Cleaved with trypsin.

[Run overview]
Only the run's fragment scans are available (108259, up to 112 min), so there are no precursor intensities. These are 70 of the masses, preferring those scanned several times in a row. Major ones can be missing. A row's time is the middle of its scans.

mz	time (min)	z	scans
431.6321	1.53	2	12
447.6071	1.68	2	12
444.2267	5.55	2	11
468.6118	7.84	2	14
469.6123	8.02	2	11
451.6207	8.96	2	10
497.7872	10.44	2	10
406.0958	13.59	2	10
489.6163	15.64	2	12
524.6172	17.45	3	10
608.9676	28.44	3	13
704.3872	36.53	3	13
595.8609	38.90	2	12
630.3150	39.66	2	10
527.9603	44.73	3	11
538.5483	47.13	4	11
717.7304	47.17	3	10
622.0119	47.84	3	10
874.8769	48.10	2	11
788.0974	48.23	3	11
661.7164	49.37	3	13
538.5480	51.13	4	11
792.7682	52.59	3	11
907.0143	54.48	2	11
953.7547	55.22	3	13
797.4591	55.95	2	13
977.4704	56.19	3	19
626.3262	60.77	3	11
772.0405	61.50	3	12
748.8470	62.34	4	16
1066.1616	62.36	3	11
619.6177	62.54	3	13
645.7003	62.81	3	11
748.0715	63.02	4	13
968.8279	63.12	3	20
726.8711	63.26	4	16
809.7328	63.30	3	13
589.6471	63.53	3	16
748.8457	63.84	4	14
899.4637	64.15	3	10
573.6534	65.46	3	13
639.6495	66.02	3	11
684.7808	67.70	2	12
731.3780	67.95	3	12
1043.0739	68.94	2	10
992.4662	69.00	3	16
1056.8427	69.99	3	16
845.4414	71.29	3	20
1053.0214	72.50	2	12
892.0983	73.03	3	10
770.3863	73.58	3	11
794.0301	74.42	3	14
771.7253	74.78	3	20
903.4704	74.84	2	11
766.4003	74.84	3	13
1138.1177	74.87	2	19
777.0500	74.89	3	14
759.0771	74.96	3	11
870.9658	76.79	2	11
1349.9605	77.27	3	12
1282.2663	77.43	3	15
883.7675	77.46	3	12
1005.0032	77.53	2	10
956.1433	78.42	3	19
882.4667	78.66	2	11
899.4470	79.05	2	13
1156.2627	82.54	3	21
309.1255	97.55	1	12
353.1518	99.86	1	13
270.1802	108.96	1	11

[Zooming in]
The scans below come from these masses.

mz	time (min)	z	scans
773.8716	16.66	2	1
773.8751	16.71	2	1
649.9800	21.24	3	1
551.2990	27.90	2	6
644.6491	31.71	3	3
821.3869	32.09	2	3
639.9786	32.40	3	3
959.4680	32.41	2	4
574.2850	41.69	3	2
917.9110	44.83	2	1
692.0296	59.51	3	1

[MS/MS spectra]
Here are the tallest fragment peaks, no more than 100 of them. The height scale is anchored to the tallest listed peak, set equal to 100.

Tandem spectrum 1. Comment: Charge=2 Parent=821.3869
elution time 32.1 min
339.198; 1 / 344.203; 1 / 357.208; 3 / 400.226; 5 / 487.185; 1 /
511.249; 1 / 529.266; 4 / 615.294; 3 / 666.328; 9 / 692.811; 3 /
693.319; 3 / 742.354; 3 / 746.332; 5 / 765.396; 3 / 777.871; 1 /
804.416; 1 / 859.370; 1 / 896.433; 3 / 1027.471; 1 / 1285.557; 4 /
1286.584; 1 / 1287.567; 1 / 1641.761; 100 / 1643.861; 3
Peptide matches:
  SAVVEEMMVHEGPAR, probability 0.99
Fragment assignments: {"y4": 400.226, "y5": 529.266, "y6": 666.328, "y7": 765.396, "y8": 896.433, "y9": 1027.471, "y11": 1285.557, "y12 2+": 692.811, "y13 2+": 742.354, "y14 2+": 777.871, "b4": 357.208, "b6": 615.294, "b7": 746.332, "b4-H2O": 339.198, "b8-H2O": 859.370, "precursor": 1641.761, "y12 2+ 13C": 693.319}

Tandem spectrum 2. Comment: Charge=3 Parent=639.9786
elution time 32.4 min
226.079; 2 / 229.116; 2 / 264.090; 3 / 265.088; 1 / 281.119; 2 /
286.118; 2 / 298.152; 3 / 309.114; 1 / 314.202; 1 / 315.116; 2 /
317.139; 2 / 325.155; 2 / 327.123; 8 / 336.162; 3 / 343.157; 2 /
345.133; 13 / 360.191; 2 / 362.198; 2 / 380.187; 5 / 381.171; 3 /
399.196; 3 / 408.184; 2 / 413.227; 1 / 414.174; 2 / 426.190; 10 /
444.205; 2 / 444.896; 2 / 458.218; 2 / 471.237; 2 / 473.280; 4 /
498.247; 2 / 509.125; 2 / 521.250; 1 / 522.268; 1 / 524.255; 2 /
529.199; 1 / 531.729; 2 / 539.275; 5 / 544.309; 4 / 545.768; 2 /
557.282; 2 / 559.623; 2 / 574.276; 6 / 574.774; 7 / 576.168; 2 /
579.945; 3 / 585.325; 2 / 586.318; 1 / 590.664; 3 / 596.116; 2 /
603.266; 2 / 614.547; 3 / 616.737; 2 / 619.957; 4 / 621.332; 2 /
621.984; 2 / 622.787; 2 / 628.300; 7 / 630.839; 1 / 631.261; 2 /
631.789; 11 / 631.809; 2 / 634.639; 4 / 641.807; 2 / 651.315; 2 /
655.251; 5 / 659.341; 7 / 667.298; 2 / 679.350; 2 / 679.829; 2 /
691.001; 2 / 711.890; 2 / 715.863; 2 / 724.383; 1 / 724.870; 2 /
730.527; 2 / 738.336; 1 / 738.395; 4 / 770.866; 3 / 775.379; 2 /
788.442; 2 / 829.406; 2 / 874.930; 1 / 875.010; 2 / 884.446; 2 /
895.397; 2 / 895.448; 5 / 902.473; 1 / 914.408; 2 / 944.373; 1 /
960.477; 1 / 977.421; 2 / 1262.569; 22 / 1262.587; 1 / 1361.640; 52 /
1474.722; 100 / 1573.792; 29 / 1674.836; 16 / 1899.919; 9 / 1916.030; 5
Peptide matches:
  ENTVIVDGMGDKDAIANR, probability 0.99
Fragment assignments: {"y4": 473.280, "y6": 659.341, "y10 2+": 545.768, "y11 2+": 574.276, "y12": 1262.569, "y12 2+": 631.789, "y13": 1361.640, "y14": 1474.722, "y15": 1573.792, "y16": 1674.836, "b4": 444.205, "y8-H2O": 884.446, "y9-H2O 2+": 471.237, "y12-H2O 2+": 622.787, "y16-NH3 2+": 829.406, "b2-H2O": 226.079, "b5-H2O": 539.275, "b15-H2O 2+": 770.866, "a3": 317.139, "y11 2+ 13C": 574.774}

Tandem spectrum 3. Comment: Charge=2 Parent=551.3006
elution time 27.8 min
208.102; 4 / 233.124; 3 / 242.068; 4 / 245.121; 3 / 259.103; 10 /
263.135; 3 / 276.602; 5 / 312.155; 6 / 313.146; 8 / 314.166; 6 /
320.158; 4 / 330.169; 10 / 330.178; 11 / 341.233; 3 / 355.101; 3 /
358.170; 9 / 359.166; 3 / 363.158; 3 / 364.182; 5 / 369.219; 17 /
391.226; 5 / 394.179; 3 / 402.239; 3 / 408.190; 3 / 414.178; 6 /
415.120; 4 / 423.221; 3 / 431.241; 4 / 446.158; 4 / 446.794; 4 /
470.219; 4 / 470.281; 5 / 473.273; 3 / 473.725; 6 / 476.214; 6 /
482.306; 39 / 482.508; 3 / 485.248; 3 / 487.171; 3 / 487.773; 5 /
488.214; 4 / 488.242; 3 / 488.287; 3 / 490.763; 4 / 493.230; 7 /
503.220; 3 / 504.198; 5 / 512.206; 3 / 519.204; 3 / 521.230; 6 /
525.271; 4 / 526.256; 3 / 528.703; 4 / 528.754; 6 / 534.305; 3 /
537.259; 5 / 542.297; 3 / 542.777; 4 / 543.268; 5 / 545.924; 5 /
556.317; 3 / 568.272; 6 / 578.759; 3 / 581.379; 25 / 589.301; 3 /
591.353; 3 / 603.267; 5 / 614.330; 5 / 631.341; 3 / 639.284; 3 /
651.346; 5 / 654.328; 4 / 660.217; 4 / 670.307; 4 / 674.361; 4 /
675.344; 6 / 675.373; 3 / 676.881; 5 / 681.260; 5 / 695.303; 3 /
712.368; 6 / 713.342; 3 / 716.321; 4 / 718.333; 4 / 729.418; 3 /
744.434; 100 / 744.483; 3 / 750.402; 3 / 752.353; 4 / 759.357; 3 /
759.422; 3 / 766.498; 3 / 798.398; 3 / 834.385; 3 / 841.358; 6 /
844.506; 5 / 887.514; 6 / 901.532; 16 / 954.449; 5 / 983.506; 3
Peptide matches:
  NSGVYVLPPR, probability 0.99
Fragment assignments: {"y3": 369.219, "y4": 482.306, "y5": 581.379, "y6": 744.434, "b3": 259.103, "b4": 358.170, "b5": 521.230, "b5-H2O": 503.220, "b5-NH3": 504.198, "b6-NH3": 603.267, "precursor-H2O 2+": 542.297, "int GVY": 320.158, "int YVLP": 473.273}

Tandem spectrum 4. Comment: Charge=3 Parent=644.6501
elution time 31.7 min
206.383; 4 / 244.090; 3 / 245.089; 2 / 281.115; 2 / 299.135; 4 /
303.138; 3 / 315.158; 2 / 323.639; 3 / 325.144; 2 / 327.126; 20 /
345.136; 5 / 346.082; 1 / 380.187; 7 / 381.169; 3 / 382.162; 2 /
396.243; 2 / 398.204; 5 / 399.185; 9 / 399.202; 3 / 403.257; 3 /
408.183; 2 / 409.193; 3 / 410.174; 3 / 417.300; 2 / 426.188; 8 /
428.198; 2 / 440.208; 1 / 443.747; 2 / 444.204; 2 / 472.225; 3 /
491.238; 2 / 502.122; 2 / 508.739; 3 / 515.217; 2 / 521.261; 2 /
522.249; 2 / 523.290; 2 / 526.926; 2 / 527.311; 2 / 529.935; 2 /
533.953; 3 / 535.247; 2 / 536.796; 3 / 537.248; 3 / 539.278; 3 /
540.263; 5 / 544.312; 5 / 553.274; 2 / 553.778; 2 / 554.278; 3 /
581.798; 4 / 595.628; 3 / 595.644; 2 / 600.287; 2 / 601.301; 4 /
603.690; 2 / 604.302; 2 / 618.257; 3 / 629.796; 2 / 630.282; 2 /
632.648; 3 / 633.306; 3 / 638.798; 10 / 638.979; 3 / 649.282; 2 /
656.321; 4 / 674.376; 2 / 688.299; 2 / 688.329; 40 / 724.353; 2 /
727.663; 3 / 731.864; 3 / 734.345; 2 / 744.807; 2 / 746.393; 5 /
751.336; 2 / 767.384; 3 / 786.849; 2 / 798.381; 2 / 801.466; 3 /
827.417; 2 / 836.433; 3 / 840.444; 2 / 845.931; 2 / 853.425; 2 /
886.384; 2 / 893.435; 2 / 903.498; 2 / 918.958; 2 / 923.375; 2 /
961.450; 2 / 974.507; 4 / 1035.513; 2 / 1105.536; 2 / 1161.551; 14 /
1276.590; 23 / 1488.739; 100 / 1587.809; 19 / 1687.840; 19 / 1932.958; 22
Peptide matches:
  ENTVIVDGMGDKD[+14.0157]AIANR, probability 0.20
  ENTVIVDGMGD[+14.0157]KDAIANR, probability 0.15
  other, probability 0.65
Fragment assignments (top candidate): {"y5": 544.312, "y7": 801.466, "y11": 1161.551, "y12": 1276.590, "y12 2+": 638.798, "y13 2+": 688.329, "y14": 1488.739, "y15": 1587.809, "y15 3+": 529.935, "b2": 244.090, "b3": 345.136, "b4": 444.204, "y6-NH3": 656.321, "y12-H2O 2+": 629.796, "y12-NH3 2+": 630.282, "y16-NH3 2+": 836.433, "y17-NH3 2+": 893.435, "b3-H2O": 327.126, "b4-H2O": 426.188, "b5-H2O": 539.278, "b5-NH3": 540.263, "precursor-NH3 3+": 638.979}

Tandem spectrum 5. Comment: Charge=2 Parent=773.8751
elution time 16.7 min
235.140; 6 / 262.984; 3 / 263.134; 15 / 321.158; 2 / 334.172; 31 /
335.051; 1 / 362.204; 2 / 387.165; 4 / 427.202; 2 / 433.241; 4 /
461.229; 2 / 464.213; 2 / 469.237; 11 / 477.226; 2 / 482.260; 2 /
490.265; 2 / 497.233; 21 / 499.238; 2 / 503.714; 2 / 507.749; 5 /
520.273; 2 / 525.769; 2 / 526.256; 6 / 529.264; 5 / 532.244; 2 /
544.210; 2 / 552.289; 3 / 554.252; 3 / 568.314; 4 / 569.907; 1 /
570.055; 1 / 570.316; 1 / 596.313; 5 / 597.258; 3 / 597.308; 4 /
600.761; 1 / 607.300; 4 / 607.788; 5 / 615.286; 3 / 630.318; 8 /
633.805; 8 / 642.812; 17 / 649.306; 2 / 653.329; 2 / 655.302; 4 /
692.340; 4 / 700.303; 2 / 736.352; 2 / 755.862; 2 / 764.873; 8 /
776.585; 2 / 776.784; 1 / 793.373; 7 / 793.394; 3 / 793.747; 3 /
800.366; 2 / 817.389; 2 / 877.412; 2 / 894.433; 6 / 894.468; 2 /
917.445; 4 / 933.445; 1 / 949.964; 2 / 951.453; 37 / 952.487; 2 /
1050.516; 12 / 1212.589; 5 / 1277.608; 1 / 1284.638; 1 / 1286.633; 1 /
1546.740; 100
Peptide matches:
  YVAYVGTYTHGTSK, probability 0.99
Fragment assignments: {"y5": 529.264, "y6": 630.318, "y7": 793.394, "y8": 894.433, "y9": 951.453, "y10": 1050.516, "y10 2+": 525.769, "y11 2+": 607.300, "y12": 1284.638, "y12 2+": 642.812, "y13 2+": 692.340, "b3": 334.172, "b4": 497.233, "b5": 596.313, "b6": 653.329, "b8": 917.445, "b11": 1212.589, "y8-NH3": 877.412, "y9-H2O": 933.445, "y12-H2O 2+": 633.805, "b7-H2O": 736.352, "a2": 235.140, "a5": 568.314, "precursor-H2O 2+": 764.873}

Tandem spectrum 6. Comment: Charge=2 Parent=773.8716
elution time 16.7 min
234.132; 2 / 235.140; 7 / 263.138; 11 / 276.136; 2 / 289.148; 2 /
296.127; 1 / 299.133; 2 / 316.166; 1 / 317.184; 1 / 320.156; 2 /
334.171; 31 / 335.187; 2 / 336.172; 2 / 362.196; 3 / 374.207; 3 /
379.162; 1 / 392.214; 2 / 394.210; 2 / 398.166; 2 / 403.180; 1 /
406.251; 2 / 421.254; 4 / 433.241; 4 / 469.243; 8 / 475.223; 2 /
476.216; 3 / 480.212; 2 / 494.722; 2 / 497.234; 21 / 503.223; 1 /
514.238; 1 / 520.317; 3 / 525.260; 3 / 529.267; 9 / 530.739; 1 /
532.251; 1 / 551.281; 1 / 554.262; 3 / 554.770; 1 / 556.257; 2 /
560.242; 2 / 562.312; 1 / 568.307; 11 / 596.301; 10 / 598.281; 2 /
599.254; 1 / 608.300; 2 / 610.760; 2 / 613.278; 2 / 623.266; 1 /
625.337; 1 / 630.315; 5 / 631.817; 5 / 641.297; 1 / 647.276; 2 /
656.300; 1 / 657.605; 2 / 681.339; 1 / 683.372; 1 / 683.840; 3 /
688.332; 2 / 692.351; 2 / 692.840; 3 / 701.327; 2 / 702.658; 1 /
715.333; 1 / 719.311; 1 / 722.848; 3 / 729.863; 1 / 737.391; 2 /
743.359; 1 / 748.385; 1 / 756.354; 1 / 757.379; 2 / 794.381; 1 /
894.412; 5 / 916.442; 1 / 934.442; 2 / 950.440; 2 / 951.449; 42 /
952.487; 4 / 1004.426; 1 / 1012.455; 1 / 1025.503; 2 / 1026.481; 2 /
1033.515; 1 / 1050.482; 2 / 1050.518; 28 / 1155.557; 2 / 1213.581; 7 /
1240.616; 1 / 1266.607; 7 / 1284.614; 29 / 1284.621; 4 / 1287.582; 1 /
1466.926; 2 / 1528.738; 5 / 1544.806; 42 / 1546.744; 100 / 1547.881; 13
Same precursor as scan 5 and at about the same time. Shared peaks include scan 5's b4, b5, y5, y6, y9, y10, y12 and y13 2+.
Peptide matches:
  YVAYVGTYTHGTSK, probability 0.99
Fragment assignments: {"y3": 335.187, "y4": 392.214, "y5": 529.267, "y6": 630.315, "y9": 951.449, "y10": 1050.518, "y11": 1213.581, "y12": 1284.621, "y13 2+": 692.351, "b2": 263.138, "b3": 334.171, "b4": 497.234, "b5": 596.301, "b10": 1155.557, "y3-H2O": 317.184, "y4-H2O": 374.207, "y9-NH3": 934.442, "y10-NH3": 1033.515, "y11-H2O 2+": 598.281, "y12-H2O": 1266.607, "y13-NH3 2+": 683.840, "b3-H2O": 316.166, "a2": 235.140, "a4": 469.243, "a5": 568.307, "precursor": 1546.744, "int VAYV": 433.241, "int TYTH": 503.223}

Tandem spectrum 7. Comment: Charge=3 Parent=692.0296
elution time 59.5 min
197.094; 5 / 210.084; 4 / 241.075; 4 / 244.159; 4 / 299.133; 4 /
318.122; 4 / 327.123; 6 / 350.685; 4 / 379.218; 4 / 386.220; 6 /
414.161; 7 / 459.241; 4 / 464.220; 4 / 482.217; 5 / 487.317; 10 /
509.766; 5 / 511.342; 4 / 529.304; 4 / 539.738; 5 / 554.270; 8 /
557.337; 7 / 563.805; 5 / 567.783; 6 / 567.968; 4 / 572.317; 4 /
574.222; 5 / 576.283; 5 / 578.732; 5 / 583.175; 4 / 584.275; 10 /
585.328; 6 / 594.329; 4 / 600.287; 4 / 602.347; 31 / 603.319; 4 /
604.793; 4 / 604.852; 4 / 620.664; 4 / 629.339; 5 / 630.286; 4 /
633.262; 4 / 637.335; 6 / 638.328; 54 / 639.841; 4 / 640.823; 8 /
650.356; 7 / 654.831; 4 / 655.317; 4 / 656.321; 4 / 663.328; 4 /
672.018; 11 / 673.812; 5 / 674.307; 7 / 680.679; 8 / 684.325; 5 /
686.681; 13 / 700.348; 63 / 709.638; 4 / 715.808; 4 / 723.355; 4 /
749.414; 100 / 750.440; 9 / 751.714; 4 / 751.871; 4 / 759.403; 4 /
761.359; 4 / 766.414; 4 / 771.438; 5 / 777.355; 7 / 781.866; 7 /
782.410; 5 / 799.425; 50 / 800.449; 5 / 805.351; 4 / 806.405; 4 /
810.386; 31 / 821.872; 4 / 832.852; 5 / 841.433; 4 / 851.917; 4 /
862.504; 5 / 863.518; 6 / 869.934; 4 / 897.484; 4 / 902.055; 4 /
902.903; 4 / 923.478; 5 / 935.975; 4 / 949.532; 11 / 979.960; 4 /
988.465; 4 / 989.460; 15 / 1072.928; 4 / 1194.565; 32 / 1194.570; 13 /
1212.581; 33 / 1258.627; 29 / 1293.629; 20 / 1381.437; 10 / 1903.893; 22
Peptide matches:
  KTQNLDVPDNSIFDIQVK, probability 0.90
Fragment assignments: {"y4": 487.317, "y4 2+": 244.159, "y5": 602.347, "y6": 749.414, "y7": 862.504, "y8": 949.532, "y11 2+": 638.328, "b5": 585.328, "b6": 700.348, "b6 2+": 350.685, "b7": 799.425, "b11": 1212.581, "b12 2+": 663.328, "y11-NH3": 1258.627, "b7-NH3": 782.410, "b10-H2O 2+": 554.270, "b11-H2O": 1194.570, "b12-NH3 2+": 654.831, "a5": 557.337, "int PDNS": 414.161, "int PDNSIF": 674.307}

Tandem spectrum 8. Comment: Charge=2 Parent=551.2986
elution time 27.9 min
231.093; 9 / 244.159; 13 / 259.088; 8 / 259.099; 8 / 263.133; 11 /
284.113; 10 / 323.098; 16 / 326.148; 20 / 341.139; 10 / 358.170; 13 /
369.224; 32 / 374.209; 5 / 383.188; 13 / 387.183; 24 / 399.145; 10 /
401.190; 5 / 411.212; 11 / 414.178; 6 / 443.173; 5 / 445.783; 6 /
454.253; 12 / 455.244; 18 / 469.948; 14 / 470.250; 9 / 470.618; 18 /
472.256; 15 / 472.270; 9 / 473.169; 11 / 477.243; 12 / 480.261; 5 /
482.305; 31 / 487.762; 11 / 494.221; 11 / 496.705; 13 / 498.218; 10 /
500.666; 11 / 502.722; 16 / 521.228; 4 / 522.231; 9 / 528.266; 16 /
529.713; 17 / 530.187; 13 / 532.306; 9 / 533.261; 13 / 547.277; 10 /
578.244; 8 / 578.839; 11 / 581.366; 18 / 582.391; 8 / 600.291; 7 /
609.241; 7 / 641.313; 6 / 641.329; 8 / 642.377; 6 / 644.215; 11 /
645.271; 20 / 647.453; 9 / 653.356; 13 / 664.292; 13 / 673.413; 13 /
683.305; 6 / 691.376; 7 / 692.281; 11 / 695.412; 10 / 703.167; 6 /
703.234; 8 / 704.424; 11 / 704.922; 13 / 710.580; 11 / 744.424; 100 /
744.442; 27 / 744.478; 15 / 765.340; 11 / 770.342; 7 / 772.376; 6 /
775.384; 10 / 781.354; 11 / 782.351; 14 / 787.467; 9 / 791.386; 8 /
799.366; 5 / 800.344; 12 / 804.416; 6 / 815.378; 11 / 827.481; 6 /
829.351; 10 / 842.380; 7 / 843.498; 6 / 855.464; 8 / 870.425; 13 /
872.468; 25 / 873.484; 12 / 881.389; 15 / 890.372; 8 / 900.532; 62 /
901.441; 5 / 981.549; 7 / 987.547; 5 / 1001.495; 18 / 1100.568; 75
Same precursor as scan 3 and at about the same time. Shared peaks include scan 3's b3, b4, b5, y3, y4, y5 and y6.
Peptide matches:
  NSGVYVLPPR, probability 0.99
Fragment assignments: {"y3": 369.224, "y4": 482.305, "y5": 581.366, "y6": 744.442, "y7": 843.498, "y8": 900.532, "y9": 987.547, "b3": 259.099, "b4": 358.170, "b5": 521.228, "b4-NH3": 341.139}

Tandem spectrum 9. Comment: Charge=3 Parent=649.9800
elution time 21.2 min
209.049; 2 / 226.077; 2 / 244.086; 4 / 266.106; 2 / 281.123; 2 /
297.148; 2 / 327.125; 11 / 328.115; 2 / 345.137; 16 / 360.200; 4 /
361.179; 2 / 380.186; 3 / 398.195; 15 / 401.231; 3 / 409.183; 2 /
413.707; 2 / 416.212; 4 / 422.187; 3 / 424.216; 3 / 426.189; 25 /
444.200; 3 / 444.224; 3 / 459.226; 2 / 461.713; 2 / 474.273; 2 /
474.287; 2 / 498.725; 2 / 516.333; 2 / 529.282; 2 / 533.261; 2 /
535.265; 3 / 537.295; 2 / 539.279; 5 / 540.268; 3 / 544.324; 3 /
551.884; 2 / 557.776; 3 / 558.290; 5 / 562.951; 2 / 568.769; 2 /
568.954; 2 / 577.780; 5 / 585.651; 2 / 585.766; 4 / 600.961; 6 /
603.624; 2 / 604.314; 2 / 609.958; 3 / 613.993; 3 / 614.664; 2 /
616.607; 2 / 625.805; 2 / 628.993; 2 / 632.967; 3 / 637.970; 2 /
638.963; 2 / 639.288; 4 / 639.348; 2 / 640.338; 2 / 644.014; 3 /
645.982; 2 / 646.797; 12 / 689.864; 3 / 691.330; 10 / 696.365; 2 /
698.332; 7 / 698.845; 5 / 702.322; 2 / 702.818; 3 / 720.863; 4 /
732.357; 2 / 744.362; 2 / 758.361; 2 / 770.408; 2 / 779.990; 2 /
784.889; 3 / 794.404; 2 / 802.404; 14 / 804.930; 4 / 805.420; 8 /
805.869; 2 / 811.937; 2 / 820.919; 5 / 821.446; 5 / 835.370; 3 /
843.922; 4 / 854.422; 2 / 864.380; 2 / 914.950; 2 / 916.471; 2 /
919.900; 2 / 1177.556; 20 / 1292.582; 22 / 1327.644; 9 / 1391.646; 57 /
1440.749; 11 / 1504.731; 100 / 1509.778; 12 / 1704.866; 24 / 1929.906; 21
Relative to scan 2, the neutral mass is about 30.00 Da heavier. Shared peaks include that scan's b4. Moved by the same mass, divided by the ion's charge: scan 2's y12 to 1292.582, y12 2+ to 646.797, y13 to 1391.646, y14 to 1504.731, y16 to 1704.866.
Peptide matches:
  ENTVIVDGM[+15.9949]GDKD[+14.0157]AIANR, probability 0.55
  ENTVIVDGM[+15.9949]GD[+14.0157]KDAIANR, probability 0.25
  ENTVIVDGM[+15.9949]GDK[+14.0157]DAIANR, probability 0.10
Fragment assignments (top candidate): {"y3": 360.200, "y5": 544.324, "y7 2+": 401.231, "y8": 916.471, "y11": 1177.556, "y12": 1292.582, "y12 2+": 646.797, "y13": 1391.646, "y14": 1504.731, "y15 2+": 802.404, "y16": 1704.866, "y16 3+": 568.954, "b3": 345.137, "b4": 444.200, "b13 2+": 702.818, "y13-CH4SO": 1327.644, "y14-NH3 2+": 744.362, "y15-CH4SO 2+": 770.408, "y16-H2O 2+": 843.922, "b2-H2O": 226.077, "b3-H2O": 327.125, "b3-NH3": 328.115, "b4-H2O": 426.189, "b5-H2O": 539.279, "b5-NH3": 540.268, "a4": 416.212}

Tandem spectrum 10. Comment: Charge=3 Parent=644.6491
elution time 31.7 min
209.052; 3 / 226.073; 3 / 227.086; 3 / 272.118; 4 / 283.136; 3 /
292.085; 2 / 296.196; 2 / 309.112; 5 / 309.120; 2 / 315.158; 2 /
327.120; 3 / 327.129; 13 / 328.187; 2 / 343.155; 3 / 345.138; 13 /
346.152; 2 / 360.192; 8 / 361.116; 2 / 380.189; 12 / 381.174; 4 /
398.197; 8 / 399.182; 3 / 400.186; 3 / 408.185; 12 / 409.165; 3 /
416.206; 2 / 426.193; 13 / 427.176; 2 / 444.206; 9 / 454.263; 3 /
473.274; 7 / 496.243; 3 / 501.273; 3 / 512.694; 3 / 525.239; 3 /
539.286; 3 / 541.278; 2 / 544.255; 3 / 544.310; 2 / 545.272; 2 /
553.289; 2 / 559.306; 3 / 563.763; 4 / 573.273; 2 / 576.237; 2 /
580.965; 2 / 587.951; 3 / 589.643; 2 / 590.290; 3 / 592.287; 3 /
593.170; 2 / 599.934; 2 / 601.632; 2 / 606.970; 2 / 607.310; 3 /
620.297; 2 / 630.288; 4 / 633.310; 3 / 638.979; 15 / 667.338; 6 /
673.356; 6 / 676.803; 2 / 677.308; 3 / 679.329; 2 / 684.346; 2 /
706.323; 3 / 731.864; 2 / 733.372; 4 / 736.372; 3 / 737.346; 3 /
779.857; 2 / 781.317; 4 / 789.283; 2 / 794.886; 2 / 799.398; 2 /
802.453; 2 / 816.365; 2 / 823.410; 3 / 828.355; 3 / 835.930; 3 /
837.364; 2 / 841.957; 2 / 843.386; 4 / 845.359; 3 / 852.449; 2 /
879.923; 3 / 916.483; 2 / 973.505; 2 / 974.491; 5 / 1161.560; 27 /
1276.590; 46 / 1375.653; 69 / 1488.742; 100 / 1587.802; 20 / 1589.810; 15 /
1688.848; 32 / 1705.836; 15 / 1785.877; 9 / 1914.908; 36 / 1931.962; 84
Peptide matches: not identified

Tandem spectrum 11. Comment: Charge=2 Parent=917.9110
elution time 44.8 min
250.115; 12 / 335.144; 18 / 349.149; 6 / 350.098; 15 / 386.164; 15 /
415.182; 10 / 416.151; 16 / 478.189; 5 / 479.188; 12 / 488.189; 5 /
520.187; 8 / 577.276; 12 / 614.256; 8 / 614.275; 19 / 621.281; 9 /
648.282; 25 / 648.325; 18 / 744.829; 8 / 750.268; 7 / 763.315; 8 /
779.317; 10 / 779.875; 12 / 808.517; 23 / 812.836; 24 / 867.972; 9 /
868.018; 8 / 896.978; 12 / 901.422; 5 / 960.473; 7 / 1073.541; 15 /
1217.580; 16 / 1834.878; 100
Peptide matches: unknown

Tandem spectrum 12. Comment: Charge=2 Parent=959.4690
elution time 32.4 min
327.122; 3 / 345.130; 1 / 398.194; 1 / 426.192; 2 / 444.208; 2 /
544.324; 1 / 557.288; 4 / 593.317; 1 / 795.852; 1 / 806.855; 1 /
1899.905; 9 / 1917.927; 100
Peptide matches:
  ENTVIVDGMGDKDAIANR, probability 0.60
  other, probability 0.40
Fragment assignments: {"y5": 544.324, "b4": 444.208, "b5": 557.288, "b4-H2O": 426.192, "precursor": 1917.927}

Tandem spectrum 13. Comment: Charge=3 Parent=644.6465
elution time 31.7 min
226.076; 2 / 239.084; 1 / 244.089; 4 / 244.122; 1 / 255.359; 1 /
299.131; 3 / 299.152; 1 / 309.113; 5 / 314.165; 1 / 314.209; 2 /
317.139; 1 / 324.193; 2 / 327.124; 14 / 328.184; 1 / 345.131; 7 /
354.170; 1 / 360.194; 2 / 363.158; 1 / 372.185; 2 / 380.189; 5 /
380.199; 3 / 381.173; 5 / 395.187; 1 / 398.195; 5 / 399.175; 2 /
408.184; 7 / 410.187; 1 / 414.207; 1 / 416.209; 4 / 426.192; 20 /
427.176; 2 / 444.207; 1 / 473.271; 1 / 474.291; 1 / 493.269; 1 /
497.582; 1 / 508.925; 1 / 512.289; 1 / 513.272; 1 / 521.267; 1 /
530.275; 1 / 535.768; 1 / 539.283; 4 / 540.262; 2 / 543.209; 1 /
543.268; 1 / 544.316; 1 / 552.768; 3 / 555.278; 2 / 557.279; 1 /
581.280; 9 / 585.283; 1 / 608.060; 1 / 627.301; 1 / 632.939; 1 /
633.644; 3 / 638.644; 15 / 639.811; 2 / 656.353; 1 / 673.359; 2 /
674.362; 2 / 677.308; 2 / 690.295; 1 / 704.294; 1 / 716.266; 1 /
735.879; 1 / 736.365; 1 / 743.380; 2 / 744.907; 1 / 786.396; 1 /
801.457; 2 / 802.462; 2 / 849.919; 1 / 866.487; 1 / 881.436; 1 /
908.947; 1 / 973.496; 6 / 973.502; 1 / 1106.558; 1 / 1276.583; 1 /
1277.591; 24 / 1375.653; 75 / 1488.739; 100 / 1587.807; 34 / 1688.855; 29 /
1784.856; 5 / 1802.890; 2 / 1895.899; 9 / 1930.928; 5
Peptide matches: not identified

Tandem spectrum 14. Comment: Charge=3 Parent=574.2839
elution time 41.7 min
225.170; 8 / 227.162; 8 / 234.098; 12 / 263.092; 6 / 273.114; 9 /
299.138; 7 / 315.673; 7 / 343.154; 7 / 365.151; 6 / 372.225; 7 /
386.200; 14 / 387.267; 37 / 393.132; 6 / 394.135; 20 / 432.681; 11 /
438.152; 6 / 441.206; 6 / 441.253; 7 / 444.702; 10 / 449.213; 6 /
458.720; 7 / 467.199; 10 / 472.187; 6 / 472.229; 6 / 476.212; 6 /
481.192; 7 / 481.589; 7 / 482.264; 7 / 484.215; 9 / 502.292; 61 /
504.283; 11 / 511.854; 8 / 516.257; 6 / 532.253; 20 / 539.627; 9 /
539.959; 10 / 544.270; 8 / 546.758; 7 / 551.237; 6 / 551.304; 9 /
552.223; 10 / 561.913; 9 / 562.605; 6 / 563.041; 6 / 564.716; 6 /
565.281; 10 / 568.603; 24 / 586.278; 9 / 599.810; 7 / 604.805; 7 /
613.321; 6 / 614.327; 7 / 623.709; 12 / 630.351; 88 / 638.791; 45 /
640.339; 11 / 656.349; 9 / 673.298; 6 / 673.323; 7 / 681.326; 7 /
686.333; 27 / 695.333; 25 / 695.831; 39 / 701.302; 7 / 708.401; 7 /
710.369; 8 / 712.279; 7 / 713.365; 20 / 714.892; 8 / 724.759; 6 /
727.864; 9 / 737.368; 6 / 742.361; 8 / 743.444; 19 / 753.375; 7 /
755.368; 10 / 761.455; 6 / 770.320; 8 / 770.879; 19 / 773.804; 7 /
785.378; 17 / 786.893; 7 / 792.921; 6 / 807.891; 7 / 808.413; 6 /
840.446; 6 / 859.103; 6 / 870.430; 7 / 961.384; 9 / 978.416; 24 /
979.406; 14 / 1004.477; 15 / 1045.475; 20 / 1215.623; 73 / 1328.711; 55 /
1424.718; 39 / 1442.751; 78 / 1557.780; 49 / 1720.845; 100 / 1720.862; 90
Peptide matches:
  YDNLDKDNIQDVLR, probability 0.99
Fragment assignments: {"y3": 387.267, "y4": 502.292, "y5": 630.351, "y6": 743.444, "y6 2+": 372.225, "y10": 1215.623, "y11": 1328.711, "y12": 1442.751, "y12 3+": 481.589, "y13": 1557.780, "b3": 393.132, "b7 2+": 432.681, "b8": 978.416, "y5-NH3": 613.321, "y7-NH3": 840.446, "y10-NH3 2+": 599.810, "y11-NH3 2+": 656.349, "y12-H2O": 1424.718, "y12-NH3 2+": 713.365, "y13-NH3 2+": 770.879, "b8-NH3": 961.384, "b8-NH3 2+": 481.192, "a3": 365.151, "precursor-NH3 3+": 568.603, "precursor": 1720.845}

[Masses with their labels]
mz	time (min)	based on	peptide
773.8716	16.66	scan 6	YVAYVGTYTHGTSK
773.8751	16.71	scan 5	YVAYVGTYTHGTSK
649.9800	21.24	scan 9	ENTVIVDGM[+15.9949]GDKD[+14.0157]AIANR (site uncertain)
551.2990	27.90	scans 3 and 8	NSGVYVLPPR
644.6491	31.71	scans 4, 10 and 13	ENTVIVDGMGDKD[+14.0157]AIANR (only a guess)
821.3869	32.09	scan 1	SAVVEEMMVHEGPAR
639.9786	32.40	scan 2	ENTVIVDGMGDKDAIANR
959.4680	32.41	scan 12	ENTVIVDGMGDKDAIANR (uncertain)
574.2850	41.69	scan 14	YDNLDKDNIQDVLR
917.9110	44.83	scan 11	unknown
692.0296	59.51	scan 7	KTQNLDVPDNSIFDIQVK